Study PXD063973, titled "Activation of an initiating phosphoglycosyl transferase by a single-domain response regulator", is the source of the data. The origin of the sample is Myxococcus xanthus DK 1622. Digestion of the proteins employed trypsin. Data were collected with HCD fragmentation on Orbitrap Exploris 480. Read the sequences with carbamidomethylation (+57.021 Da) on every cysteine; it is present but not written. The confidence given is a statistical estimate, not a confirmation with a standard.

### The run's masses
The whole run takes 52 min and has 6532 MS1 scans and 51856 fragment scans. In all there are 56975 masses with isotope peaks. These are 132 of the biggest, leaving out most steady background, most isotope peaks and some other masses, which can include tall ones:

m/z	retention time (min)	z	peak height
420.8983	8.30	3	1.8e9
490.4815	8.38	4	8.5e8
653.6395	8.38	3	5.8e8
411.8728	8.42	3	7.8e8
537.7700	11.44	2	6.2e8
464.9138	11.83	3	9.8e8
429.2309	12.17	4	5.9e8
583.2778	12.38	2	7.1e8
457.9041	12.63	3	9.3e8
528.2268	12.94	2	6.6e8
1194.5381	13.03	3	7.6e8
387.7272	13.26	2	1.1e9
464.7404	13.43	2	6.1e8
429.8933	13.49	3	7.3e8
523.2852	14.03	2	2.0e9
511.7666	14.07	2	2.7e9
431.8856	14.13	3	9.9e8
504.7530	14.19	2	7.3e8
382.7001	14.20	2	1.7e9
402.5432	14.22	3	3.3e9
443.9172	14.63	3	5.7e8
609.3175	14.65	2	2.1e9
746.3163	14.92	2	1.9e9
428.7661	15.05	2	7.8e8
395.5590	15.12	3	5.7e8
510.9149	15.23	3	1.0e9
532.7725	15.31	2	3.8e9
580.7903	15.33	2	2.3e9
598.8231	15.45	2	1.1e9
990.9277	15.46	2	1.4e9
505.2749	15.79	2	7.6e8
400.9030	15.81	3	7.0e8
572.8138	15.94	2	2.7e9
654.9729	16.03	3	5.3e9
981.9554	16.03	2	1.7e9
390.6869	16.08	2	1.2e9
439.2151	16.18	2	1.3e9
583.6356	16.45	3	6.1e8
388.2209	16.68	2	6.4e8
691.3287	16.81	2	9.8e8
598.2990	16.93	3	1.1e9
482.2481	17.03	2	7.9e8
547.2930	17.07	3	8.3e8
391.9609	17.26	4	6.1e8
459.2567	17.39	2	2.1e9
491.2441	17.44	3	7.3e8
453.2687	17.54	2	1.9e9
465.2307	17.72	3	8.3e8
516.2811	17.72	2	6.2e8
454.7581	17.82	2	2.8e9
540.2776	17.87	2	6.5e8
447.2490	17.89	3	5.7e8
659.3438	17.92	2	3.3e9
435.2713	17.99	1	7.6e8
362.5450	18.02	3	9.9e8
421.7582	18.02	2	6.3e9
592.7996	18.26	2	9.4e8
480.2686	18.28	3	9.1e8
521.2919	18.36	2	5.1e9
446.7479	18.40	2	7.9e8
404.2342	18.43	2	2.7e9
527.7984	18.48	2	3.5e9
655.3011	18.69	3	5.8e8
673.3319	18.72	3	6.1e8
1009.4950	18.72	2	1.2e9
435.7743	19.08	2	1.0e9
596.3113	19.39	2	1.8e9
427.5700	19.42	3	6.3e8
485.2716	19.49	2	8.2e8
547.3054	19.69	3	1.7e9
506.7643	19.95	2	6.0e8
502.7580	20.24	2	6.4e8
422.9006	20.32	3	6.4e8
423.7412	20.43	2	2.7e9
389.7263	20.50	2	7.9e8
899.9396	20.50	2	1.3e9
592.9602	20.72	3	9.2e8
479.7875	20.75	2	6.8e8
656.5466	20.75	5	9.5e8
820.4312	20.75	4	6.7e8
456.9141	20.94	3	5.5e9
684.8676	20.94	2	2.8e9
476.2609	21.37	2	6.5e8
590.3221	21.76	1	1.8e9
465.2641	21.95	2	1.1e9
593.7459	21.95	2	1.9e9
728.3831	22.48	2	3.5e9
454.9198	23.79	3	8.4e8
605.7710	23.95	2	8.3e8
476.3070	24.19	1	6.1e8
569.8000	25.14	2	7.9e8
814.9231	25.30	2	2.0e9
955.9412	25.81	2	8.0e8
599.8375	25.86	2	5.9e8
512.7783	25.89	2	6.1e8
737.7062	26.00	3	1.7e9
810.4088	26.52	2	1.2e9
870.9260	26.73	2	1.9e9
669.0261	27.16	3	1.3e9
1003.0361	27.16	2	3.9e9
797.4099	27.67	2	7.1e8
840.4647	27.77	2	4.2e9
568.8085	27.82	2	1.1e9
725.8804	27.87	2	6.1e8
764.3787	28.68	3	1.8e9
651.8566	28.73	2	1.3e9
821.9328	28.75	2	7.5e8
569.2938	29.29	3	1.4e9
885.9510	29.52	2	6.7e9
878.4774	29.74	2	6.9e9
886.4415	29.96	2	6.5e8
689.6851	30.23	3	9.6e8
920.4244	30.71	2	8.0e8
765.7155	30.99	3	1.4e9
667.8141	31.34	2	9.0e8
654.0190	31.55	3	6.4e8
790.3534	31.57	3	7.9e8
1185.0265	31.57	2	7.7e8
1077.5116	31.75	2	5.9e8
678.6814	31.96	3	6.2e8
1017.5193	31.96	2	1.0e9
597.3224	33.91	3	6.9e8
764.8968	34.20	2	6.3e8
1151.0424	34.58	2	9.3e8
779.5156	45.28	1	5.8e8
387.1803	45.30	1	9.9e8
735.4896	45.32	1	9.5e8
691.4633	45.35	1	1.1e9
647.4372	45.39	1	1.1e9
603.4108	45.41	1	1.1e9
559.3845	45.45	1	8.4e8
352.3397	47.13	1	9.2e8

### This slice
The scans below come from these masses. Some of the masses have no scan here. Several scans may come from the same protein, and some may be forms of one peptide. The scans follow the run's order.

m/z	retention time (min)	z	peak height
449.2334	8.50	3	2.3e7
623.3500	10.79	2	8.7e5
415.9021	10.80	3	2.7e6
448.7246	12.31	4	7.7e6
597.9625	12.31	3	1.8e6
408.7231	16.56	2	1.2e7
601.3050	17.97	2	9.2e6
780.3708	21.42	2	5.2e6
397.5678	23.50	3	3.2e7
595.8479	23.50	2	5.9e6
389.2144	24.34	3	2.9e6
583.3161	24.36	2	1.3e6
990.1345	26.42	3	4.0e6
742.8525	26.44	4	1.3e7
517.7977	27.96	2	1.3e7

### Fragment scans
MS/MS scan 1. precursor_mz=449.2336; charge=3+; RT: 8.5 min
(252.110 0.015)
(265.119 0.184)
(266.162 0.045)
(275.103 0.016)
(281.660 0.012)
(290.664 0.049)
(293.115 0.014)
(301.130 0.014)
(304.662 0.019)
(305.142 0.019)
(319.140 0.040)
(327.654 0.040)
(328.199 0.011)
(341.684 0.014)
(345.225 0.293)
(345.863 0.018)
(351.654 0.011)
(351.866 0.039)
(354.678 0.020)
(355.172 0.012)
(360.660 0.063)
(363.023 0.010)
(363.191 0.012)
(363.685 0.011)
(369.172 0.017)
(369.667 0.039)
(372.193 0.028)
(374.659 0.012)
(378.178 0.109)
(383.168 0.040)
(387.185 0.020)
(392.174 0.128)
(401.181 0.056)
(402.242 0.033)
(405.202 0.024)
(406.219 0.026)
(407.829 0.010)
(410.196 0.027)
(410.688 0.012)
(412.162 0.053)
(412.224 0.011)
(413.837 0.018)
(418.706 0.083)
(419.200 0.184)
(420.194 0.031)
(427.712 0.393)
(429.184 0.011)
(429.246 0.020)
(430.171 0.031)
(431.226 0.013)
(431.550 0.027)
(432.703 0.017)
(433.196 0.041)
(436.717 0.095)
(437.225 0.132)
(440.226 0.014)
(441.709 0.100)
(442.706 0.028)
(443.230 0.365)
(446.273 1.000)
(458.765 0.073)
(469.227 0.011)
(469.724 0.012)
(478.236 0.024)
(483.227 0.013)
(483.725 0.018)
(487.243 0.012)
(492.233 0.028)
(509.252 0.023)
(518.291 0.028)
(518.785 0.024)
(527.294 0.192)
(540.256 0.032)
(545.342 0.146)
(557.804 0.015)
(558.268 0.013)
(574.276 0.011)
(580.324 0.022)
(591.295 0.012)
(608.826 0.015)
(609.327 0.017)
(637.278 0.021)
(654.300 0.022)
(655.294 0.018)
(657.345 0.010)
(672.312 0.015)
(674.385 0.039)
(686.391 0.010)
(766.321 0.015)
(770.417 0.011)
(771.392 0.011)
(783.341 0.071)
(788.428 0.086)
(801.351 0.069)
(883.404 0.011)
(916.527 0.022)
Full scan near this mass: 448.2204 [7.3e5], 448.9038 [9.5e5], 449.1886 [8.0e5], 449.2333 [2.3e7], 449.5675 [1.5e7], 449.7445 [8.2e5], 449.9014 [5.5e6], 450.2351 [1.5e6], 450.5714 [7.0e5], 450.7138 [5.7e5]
Ions assigned:
  345.23 y3 +IGR
  446.27 y4 +T
  545.34 y5 +V
  674.39 y6 +E
  788.43 y7 +N
  916.53 y8 +K
  458.77 y8++
  527.29 y9++ +H
  351.87 y9+++
  608.83 y10++ +Y
  406.22 y10+++
  293.12 b2 +EY
  430.17 b3 +H
  558.27 b4 +K
  672.31 b5 +N
  801.35 b6 +E
  401.18 b6++
  328.20 y3-NH3
  429.25 y4-NH3
  770.42 y7-H2O
  518.29 y9-H2O++
  518.79 y9-NH3++
  275.10 b2-H2O
  412.16 b3-H2O
  540.26 b4-H2O
  654.30 b5-H2O
  327.65 b5-H2O++
  783.34 b6-H2O
  392.17 b6-H2O++
  883.40 b7-NH3
  441.71 b7-H2O++
  492.23 b8-H2O++
  265.12 a2
  443.23 parent-H2O+++
  266.16 internal HK
  301.13 internal YH
  609.33 y10++ isotope
Hits:
#1 EYHKNEVTIGR (confidence 0.99)
Source protein: Type II/IV secretion system protein (MXAN_3107, Q1D7R3)

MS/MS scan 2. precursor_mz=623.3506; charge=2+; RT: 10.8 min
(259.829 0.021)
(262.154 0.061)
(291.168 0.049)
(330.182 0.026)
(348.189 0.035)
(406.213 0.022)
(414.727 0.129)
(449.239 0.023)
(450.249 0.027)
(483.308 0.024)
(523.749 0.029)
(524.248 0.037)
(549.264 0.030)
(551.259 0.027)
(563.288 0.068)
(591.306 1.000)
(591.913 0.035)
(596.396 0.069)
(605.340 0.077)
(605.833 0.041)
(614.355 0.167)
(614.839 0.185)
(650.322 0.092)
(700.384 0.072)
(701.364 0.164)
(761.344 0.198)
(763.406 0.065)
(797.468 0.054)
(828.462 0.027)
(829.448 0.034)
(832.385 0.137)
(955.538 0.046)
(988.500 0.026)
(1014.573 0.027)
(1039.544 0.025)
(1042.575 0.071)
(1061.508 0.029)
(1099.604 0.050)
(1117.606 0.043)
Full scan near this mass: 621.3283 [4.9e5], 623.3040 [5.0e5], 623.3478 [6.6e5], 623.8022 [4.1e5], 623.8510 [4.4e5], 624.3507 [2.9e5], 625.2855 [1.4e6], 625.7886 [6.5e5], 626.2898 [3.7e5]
Ions assigned:
  291.17 y3 +SGK
  348.19 y4 +G
  449.24 y5 +T
  563.29 y7 +GG
  650.32 y8 +S
  763.41 y9 +I
  483.31 b4
  596.40 b5 +I
  797.47 b8 +SGG
  955.54 b10 +TG
  1042.58 b11 +S
  1099.60 b12 +G
  330.18 y4-H2O
  1014.57 a11
  614.36 parent-H2O++
  614.84 parent-NH3++
Hits:
#1 RNIVISGGTGSGK (confidence 0.99)
Source protein: Type II/IV secretion system protein (MXAN_3107, Q1D7R3)

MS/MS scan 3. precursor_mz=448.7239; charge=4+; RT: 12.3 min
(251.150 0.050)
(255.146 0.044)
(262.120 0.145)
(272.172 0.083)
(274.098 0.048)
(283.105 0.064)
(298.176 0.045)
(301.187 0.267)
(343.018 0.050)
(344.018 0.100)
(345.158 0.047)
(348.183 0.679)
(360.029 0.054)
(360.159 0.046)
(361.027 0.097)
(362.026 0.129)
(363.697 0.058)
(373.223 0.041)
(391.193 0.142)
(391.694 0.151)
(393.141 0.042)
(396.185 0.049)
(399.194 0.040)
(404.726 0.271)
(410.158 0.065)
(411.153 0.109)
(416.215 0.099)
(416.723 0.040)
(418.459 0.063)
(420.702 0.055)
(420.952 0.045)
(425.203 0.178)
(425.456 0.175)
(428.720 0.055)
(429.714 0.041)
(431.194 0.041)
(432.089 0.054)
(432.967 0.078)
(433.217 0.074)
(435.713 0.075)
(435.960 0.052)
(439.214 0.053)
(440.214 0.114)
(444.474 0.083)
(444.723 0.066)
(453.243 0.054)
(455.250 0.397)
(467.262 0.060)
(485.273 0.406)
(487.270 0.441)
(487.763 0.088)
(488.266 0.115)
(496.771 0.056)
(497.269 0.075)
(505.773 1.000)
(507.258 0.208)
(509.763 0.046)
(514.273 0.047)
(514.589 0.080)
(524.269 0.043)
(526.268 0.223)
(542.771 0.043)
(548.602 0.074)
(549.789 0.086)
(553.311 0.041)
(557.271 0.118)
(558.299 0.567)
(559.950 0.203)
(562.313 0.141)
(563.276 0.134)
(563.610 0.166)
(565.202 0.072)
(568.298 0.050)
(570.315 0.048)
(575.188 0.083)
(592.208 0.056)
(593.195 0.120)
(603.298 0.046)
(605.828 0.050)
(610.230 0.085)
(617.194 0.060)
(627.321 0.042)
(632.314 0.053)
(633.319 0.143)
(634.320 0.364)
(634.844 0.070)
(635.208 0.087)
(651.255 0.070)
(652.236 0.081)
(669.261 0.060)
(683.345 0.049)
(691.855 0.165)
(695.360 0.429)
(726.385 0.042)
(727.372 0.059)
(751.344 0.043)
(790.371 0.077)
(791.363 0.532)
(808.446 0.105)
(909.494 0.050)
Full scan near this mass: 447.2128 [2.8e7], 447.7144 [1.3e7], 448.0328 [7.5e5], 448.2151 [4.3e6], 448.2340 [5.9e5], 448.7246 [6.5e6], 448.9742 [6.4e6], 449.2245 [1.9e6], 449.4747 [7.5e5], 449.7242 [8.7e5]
Ions assigned:
  272.17 y2 +PR
  373.22 y3 +T
  487.27 y4 +N
  558.30 y5 +A
  695.36 y6 +H
  348.18 y6++
  808.45 y7 +L
  404.73 y7++
  909.49 y8 +T
  455.25 y8++
  505.77 y9++ +T
  562.31 y10++ +L
  605.83 y11++ +S
  691.86 y13++ +DG
  507.26 y14+++ +H
  526.27 y15+++ +G
  559.95 y16+++ +T
  669.26 b7
  255.15 y2-NH3
  496.77 y9-H2O++
  553.31 y10-H2O++
  683.35 y13-NH3++
  565.20 b6-NH3
  283.11 b6-NH3++
  651.26 b7-H2O
  652.24 b7-NH3
  444.47 parent-NH3++++
  251.15 internal LH
  453.24 internal TTLH
  444.72 parent-NH3++++ isotope
Hits:
#1 NTGHDGSLTTLHANTPR (confidence 0.99)
Source protein: Type II/IV secretion system protein (MXAN_3107, Q1D7R3)

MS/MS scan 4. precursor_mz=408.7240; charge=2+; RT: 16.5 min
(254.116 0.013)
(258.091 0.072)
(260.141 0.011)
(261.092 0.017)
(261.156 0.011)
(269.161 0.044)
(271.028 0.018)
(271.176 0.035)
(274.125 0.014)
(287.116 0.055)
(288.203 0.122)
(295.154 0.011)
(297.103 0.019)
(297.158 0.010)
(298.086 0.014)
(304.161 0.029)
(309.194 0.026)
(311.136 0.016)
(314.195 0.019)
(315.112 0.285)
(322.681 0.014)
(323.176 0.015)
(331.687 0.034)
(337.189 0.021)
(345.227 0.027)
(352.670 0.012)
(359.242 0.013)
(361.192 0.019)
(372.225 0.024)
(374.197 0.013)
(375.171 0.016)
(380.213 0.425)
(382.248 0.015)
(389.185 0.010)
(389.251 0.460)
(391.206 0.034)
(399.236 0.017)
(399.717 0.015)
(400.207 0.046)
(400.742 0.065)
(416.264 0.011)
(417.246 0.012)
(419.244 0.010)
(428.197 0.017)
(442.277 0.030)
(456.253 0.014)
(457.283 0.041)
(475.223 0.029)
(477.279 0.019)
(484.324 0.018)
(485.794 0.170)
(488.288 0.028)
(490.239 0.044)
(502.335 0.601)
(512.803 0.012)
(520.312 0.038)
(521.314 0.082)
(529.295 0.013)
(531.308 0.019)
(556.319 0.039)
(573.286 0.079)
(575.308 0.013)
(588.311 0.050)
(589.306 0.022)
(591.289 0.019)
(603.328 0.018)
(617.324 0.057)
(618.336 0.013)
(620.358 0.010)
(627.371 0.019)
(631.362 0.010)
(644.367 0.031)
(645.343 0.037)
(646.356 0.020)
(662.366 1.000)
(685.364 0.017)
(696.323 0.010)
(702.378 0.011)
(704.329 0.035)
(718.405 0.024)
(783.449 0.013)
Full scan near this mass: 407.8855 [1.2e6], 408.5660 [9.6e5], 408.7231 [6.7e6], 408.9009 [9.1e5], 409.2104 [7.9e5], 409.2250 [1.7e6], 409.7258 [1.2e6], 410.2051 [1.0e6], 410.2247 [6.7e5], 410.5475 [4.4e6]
Ions assigned:
  288.20 y2 +IR
  389.25 y3 +T
  502.34 y4 +I
  662.37 y5 +C
  331.69 y5++
  380.21 y6++ +P
  315.11 b3 +GPC
  428.20 b4 +I
  271.18 y2-NH3
  372.23 y3-NH3
  484.32 y4-H2O
  645.34 y5-NH3
  322.68 y5-H2O++
  323.18 y5-NH3++
  297.10 b3-H2O
  287.12 a3
  399.72 parent-H2O++
  400.21 parent-NH3++
  258.09 internal PC
  375.17 internal CIT
Hits:
#1 GPCITIR (confidence 0.99)
Source protein: Type II/IV secretion system protein (MXAN_3107, Q1D7R3)

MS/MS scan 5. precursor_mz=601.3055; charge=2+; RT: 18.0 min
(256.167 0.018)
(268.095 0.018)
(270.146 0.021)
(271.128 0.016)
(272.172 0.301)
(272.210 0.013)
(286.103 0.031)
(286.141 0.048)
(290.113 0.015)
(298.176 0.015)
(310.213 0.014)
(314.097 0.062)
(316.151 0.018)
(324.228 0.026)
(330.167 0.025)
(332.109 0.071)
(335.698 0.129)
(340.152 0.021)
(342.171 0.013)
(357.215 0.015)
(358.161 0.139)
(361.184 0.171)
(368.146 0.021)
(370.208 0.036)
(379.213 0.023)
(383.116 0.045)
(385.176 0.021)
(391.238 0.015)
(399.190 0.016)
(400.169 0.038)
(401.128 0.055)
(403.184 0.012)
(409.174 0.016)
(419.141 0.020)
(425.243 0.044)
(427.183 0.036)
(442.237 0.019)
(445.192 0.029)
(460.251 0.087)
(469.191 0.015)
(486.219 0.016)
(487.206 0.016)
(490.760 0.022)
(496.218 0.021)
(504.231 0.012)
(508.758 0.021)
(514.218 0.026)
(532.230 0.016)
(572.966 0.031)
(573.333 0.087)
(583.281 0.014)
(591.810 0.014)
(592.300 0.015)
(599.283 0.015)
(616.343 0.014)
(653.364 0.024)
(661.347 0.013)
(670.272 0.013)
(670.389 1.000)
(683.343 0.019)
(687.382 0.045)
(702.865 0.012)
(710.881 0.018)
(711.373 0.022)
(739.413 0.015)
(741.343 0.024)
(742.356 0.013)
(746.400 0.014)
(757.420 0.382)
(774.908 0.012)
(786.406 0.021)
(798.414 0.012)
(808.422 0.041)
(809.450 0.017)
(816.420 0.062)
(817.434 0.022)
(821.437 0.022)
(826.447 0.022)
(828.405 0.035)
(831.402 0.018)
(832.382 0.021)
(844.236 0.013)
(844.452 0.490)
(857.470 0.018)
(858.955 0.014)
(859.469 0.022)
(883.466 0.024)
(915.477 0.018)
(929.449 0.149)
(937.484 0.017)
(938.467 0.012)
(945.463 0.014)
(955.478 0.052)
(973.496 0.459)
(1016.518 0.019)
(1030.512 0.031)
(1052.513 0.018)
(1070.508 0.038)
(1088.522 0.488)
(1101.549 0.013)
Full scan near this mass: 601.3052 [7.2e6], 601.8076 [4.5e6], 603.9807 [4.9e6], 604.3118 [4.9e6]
Ions assigned:
  361.18 y3 +DAR
  460.25 y4 +V
  573.33 y5 +L
  670.39 y6 +P
  335.70 y6++
  757.42 y7 +S
  379.21 y7++
  844.45 y8 +S
  973.50 y9 +E
  1088.52 y10 +D
  358.16 b3 +IDE
  445.19 b4 +S
  532.23 b5 +S
  742.36 b7 +PL
  442.24 y4-H2O
  653.36 y6-NH3
  739.41 y7-H2O
  370.21 y7-H2O++
  826.45 y8-H2O
  955.48 y9-H2O
  1070.51 y10-H2O
  340.15 b3-H2O
  427.18 b4-H2O
  514.22 b5-H2O
  330.17 a3
  504.23 a5
  592.30 parent-H2O++
  286.14 internal VDA
  298.18 internal SPL
  310.21 internal PLV
  314.10 internal DES-H2O
  332.11 internal DES
  419.14 internal DESS
  425.24 internal PLVD
Hits:
#1 IDESSPLVDAR (confidence 0.99)
Source protein: Type II/IV secretion system protein (MXAN_3107, Q1D7R3)

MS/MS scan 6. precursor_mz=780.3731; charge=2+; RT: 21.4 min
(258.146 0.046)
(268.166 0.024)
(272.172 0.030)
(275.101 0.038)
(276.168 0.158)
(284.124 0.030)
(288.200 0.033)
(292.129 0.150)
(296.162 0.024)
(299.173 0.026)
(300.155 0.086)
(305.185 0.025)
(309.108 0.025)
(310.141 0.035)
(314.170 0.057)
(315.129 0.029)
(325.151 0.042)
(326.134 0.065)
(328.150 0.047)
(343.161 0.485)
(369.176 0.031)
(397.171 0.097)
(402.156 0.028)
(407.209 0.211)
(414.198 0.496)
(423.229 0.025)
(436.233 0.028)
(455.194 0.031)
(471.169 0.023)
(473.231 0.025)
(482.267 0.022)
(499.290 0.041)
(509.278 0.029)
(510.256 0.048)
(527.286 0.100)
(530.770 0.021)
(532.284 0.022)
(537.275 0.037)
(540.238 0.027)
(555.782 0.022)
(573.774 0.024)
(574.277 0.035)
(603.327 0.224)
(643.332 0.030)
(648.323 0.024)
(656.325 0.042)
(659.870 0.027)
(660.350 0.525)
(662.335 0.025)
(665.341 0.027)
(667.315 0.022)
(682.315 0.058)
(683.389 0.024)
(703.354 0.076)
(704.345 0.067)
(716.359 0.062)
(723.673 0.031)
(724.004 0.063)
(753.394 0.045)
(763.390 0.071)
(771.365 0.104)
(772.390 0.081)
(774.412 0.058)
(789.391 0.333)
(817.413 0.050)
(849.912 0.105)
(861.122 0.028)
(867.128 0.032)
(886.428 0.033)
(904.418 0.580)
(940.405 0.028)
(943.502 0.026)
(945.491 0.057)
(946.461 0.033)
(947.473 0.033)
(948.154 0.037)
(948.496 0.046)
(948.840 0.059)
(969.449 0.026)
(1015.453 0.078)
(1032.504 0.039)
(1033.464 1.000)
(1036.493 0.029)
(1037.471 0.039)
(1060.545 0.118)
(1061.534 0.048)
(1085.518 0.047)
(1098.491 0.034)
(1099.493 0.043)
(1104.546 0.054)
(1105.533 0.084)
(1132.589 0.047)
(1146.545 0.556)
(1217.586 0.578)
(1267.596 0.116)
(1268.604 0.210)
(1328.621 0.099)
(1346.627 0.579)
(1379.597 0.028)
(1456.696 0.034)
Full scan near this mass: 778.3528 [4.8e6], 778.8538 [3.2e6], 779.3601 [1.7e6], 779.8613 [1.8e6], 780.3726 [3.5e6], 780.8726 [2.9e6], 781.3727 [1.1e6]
Ions assigned:
  276.17 y2 +TR
  407.21 y3 +M
  603.33 y5 +PV
  660.35 y6 +G
  789.39 y7 +E
  904.42 y8 +D
  1033.46 y9 +E
  1146.55 y10 +L
  573.77 y10++
  1217.59 y11 +A
  1346.63 y12 +E
  343.16 b3 +NVE
  414.20 b4 +A
  527.29 b5 +L
  656.33 b6 +E
  643.33 y6-NH3
  1015.45 y9-H2O
  1328.62 y12-H2O
  325.15 b3-H2O
  326.13 b3-NH3
  397.17 b4-NH3
  509.28 b5-H2O
  510.26 b5-NH3
  499.29 a5
  284.12 internal EGP
  296.16 internal EAL-H2O
  300.16 internal VEA
  314.17 internal EAL
Hits:
#1 NVEALEDEGPVMTR (confidence 0.99)
Source protein: Type II/IV secretion system protein (MXAN_3107, Q1D7R3)

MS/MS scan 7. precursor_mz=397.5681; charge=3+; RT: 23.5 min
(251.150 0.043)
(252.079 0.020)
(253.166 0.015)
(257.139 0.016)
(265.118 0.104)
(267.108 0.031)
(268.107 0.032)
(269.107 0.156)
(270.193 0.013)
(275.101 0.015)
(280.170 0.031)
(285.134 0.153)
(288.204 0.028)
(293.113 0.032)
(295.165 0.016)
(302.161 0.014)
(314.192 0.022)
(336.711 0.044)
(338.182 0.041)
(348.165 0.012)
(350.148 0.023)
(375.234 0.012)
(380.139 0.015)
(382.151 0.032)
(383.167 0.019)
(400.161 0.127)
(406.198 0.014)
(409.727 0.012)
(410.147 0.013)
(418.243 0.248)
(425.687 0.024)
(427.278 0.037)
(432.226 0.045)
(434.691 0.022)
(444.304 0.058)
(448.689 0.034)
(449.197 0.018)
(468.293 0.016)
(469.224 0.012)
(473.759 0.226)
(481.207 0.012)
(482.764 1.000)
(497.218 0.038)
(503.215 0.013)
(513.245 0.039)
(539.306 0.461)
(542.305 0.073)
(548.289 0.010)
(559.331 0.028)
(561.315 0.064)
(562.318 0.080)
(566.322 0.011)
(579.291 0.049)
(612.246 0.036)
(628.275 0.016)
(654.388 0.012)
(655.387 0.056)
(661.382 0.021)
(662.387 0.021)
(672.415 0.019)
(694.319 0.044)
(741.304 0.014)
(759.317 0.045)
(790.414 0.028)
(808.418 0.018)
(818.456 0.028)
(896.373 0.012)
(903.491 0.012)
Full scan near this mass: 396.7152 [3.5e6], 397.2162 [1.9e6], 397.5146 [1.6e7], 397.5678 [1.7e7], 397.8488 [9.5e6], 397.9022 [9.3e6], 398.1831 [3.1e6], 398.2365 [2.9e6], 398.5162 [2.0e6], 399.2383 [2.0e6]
Ions assigned:
  444.30 y3 +LRR
  559.33 y4 +D
  280.17 y4++
  672.42 y5 +L
  336.71 y5++
  418.24 y6++ +Y
  482.76 y7++ +E
  539.31 y8++ +I
  314.19 y2-NH3
  427.28 y3-NH3
  542.31 y4-NH3
  655.39 y5-NH3
  818.46 y6-NH3
  409.73 y6-NH3++
  473.76 y7-H2O++
  265.12 internal EY-CO
  270.19 internal LR
  275.10 internal EY-H2O
  293.11 internal EY
  406.20 internal IEY
Hits:
#1 LIEYLDLRR (confidence 0.99)
Source protein: Type II/IV secretion system protein (MXAN_3107, Q1D7R3)

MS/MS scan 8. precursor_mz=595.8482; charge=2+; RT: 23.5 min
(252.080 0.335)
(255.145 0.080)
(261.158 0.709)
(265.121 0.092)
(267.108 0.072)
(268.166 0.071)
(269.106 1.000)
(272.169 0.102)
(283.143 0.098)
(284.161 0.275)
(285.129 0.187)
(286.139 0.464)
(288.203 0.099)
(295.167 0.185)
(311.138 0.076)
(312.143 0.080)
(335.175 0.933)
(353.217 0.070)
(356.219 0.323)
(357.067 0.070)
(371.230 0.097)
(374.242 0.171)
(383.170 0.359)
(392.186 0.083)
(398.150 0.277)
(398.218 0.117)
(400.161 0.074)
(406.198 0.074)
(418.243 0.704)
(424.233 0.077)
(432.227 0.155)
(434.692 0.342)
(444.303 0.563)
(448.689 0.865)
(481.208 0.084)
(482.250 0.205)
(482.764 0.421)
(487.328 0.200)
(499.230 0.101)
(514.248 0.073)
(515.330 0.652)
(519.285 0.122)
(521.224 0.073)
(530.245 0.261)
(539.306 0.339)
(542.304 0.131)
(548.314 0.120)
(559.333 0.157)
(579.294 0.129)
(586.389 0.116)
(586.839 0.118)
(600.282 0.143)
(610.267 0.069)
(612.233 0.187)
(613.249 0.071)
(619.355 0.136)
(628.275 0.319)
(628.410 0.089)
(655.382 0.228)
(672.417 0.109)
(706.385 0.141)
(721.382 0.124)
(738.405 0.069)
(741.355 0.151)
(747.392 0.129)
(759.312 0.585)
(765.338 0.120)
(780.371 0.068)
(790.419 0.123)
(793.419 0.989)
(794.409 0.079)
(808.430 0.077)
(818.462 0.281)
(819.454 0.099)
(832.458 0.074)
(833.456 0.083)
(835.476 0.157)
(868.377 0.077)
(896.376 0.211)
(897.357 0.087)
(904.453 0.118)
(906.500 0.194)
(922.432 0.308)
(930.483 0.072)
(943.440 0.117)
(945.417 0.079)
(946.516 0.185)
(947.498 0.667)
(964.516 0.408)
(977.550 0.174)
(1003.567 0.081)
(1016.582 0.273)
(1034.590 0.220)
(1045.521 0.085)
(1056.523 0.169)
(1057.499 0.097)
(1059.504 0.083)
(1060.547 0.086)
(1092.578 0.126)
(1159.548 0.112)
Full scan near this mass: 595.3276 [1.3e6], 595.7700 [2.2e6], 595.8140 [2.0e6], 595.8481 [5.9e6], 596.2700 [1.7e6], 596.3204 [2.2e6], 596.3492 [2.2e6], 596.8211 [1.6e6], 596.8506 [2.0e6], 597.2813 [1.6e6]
The same neutral mass as scan 7, in a different charge state and at about the same time. The peaks in common include that scan's y3, y4, y5, y6++, y7++ and y8++.
Ions assigned:
  444.30 y3 +LRR
  559.33 y4 +D
  672.42 y5 +L
  835.48 y6 +Y
  418.24 y6++
  964.52 y7 +E
  482.76 y7++
  539.31 y8++ +I
  356.22 b3 +LIE
  519.29 b4 +Y
  747.39 b6 +LD
  1016.58 b8 +LR
  542.30 y4-NH3
  655.38 y5-NH3
  818.46 y6-NH3
  946.52 y7-H2O
  947.50 y7-NH3
  586.84 parent-H2O++
  406.20 internal IEY
  521.22 internal EYLD
Hits:
#1 LIEYLDLRR (confidence 0.99)
Source protein: Type II/IV secretion system protein (MXAN_3107, Q1D7R3)

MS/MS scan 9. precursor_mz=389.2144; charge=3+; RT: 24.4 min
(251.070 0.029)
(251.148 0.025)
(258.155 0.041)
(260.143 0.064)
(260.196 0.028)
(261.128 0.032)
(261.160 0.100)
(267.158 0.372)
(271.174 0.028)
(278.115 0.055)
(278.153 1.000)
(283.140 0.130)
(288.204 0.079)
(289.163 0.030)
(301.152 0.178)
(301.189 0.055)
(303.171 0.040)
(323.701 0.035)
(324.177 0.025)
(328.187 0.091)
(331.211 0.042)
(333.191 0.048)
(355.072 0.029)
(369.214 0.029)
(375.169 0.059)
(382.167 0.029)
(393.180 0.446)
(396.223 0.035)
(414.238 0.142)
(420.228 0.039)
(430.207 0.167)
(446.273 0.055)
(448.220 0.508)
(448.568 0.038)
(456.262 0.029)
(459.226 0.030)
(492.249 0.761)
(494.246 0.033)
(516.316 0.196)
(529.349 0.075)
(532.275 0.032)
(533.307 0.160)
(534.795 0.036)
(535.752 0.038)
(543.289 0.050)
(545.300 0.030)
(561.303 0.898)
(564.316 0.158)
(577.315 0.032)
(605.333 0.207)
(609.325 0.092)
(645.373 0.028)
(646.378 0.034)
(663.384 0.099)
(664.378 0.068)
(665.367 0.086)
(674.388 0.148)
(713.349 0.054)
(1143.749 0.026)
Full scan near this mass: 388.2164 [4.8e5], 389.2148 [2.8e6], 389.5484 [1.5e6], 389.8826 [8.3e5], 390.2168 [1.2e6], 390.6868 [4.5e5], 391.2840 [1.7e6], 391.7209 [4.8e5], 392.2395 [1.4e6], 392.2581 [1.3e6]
Ions assigned:
  278.15 y2 +MK
  393.18 y3 +D
  492.25 y4 +V
  605.33 y5 +I
  303.17 y5++
  301.15 b3 +DGK
  448.22 b4 +F
  561.30 b5 +I
  674.39 b6 +I
  260.14 y2-H2O
  261.13 y2-NH3
  375.17 y3-H2O
  283.14 b3-H2O
  430.21 b4-H2O
  543.29 b5-H2O
  420.23 a4
  533.31 a5
  261.16 internal FI
  328.19 internal IVD
  333.19 internal GKF
  446.27 internal GKFI
  459.23 internal IVDM
Hits:
#1 DGKFIIVDMK (confidence 0.99)
Source protein: Type II/IV secretion system protein (MXAN_3107, Q1D7R3)

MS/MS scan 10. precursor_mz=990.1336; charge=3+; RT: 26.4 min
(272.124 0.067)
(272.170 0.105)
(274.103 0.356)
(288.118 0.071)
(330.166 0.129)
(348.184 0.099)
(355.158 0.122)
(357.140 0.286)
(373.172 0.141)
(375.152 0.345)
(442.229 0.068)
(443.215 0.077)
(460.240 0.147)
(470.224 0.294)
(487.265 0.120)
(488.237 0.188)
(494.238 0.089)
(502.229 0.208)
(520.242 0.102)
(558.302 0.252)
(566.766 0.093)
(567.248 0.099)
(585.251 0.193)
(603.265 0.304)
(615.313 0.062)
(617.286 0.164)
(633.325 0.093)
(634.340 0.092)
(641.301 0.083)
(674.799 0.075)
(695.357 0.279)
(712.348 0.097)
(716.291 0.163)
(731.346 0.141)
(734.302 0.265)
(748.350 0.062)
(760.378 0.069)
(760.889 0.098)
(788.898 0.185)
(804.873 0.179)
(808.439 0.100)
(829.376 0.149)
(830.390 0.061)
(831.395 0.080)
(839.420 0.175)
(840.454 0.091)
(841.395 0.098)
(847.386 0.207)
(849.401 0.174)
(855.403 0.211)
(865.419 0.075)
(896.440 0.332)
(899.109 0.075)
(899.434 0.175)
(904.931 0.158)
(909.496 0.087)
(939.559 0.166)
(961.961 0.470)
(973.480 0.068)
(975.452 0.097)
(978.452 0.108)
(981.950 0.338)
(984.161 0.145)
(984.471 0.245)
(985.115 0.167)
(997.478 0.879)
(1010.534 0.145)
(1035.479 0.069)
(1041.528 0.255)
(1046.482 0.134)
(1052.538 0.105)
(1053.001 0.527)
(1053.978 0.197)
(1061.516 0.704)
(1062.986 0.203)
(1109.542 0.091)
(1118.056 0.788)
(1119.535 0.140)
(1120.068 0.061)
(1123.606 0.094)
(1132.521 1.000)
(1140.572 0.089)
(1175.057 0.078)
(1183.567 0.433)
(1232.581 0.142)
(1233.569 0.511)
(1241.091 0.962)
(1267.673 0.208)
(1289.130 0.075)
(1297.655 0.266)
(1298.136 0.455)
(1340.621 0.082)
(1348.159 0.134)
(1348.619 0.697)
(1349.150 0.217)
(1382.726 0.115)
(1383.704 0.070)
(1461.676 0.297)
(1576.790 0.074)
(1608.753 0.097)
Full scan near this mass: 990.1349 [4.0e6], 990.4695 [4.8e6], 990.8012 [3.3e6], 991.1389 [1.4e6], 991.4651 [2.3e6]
Compared with scan 3, this peptide measures about 1176.51 Da heavier. Shared peaks include scan 3's y2, y4, y5, y6, y6++, y7 and y8.
Ions assigned:
  272.17 y2 +PR
  487.27 y4 +NT
  558.30 y5 +A
  695.36 y6 +H
  348.18 y6++
  808.44 y7 +L
  909.50 y8 +T
  1010.53 y9 +T
  1123.61 y10 +L
  1267.67 y12 +GS
  634.34 y12++
  1382.73 y13 +D
  760.38 y14++ +H
  1576.79 y15 +G
  788.90 y15++
  839.42 y16++ +T
  896.44 y17++ +N
  961.96 y18++ +M
  997.48 y19++ +A
  1061.52 y20++ +Q
  1118.06 y21++ +L
  1183.57 y22++ +M
  1241.09 y23++ +D
  1348.16 y25++ +TL
  274.10 b3 +SGE
  375.15 b4 +T
  488.24 b5 +L
  603.27 b6 +D
  734.30 b7 +M
  847.39 b8 +L
  975.45 b9 +Q
  1046.48 b10 +A
  1053.00 y20-NH3++
  1109.54 y21-NH3++
  1175.06 y22-NH3++
  1289.13 y24-NH3++
  357.14 b4-H2O
  470.22 b5-H2O
  585.25 b6-H2O
  716.29 b7-H2O
  829.38 b8-H2O
  1232.58 b24-H2O++
  1340.62 b26-NH3++
  460.24 a5
  984.47 parent-NH3+++
  288.12 internal GET
  330.17 internal TLD
Hits:
#1 SGETLDMLQAMNTGHDGSLTTLHANTPR (confidence 0.99)
Source protein: Type II/IV secretion system protein (MXAN_3107, Q1D7R3)
Likely interfering peptide: GDVTFLDTPGHEAFTSMR [z=2] - b3 272.12, b4 373.17, y4 494.24, b5 520.24, b6 633.33, y6 712.35, b7 748.35, b8 849.40, y8 978.45, y10 1132.52, y11 1233.57, y13 1461.68, y14 1608.75

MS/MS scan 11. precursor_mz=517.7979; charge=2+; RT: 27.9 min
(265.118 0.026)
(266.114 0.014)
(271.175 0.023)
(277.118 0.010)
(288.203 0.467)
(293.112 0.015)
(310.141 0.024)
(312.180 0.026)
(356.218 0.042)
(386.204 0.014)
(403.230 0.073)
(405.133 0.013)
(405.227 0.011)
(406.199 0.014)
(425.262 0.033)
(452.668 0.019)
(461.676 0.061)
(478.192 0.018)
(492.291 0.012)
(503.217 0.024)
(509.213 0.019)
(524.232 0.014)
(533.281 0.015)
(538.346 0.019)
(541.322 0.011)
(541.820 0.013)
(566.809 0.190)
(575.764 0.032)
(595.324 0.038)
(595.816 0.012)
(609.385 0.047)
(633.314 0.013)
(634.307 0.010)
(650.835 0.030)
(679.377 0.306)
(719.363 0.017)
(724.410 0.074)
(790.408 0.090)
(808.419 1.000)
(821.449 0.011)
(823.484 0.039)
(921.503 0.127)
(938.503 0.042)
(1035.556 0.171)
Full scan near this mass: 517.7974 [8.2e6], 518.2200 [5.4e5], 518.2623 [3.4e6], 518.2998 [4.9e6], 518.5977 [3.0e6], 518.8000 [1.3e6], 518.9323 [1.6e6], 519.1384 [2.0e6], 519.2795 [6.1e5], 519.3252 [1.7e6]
Relative to scan 8, this peptide measures about 156.10 Da lighter. Recurring here: scan 8's b3. Moved by the same mass: that scan's y3 to 288.20 (y2 here), y4 to 403.23 (y3 here), y6 to 679.38 (y5 here), y7 to 808.42 (y6 here).
Ions assigned:
  288.20 y2 +LR
  403.23 y3 +D
  679.38 y5 +YL
  808.42 y6 +E
  921.50 y7 +I
  356.22 b3 +LIE
  271.18 y2-NH3
  386.20 y3-NH3
  790.41 y6-H2O
  265.12 internal EY-CO
  293.11 internal EY
  406.20 internal IEY
Hits:
#1 LIEYLDLR (confidence 0.99)
Source protein: Type II/IV secretion system protein (MXAN_3107, Q1D7R3)
Likely interfering peptide: SFEGPPDVDALLHR [z=3] - y2 312.18, y3 425.26, y4 538.35, y5 609.39, y6 724.41, y8 938.50, y9 1035.56

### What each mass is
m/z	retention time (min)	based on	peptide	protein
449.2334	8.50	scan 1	EYHKNEVTIGR	Type II/IV secretion system protein (Q1D7R3)
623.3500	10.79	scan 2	RNIVISGGTGSGK	Type II/IV secretion system protein (Q1D7R3)
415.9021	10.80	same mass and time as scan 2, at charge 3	RNIVISGGTGSGK	Type II/IV secretion system protein (Q1D7R3)
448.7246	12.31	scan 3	NTGHDGSLTTLHANTPR	Type II/IV secretion system protein (Q1D7R3)
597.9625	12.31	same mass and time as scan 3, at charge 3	NTGHDGSLTTLHANTPR	Type II/IV secretion system protein (Q1D7R3)
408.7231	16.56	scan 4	GPCITIR	Type II/IV secretion system protein (Q1D7R3)
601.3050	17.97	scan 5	IDESSPLVDAR	Type II/IV secretion system protein (Q1D7R3)
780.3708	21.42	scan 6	NVEALEDEGPVMTR	Type II/IV secretion system protein (Q1D7R3)
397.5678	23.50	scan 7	LIEYLDLRR	Type II/IV secretion system protein (Q1D7R3)
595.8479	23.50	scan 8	LIEYLDLRR	Type II/IV secretion system protein (Q1D7R3)
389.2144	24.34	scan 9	DGKFIIVDMK	Type II/IV secretion system protein (Q1D7R3)
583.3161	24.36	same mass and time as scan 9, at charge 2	DGKFIIVDMK	Type II/IV secretion system protein (Q1D7R3)
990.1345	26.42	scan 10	SGETLDMLQAMNTGHDGSLTTLHANTPR	Type II/IV secretion system protein (Q1D7R3)
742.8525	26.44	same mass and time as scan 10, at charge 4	SGETLDMLQAMNTGHDGSLTTLHANTPR	Type II/IV secretion system protein (Q1D7R3)
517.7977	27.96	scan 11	LIEYLDLR	Type II/IV secretion system protein (Q1D7R3)

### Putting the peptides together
- Scans 1, 2, 3, 4, 5, 6, 7, 8, 9, 10 and 11: 10 peptides of Type II/IV secretion system protein (MXAN_3107, Q1D7R3). These scans cover residues 17-27, 51-60, 92-105, 185-193, 304-314, 332-338, 372-384 and 457-484 of its 595 residues.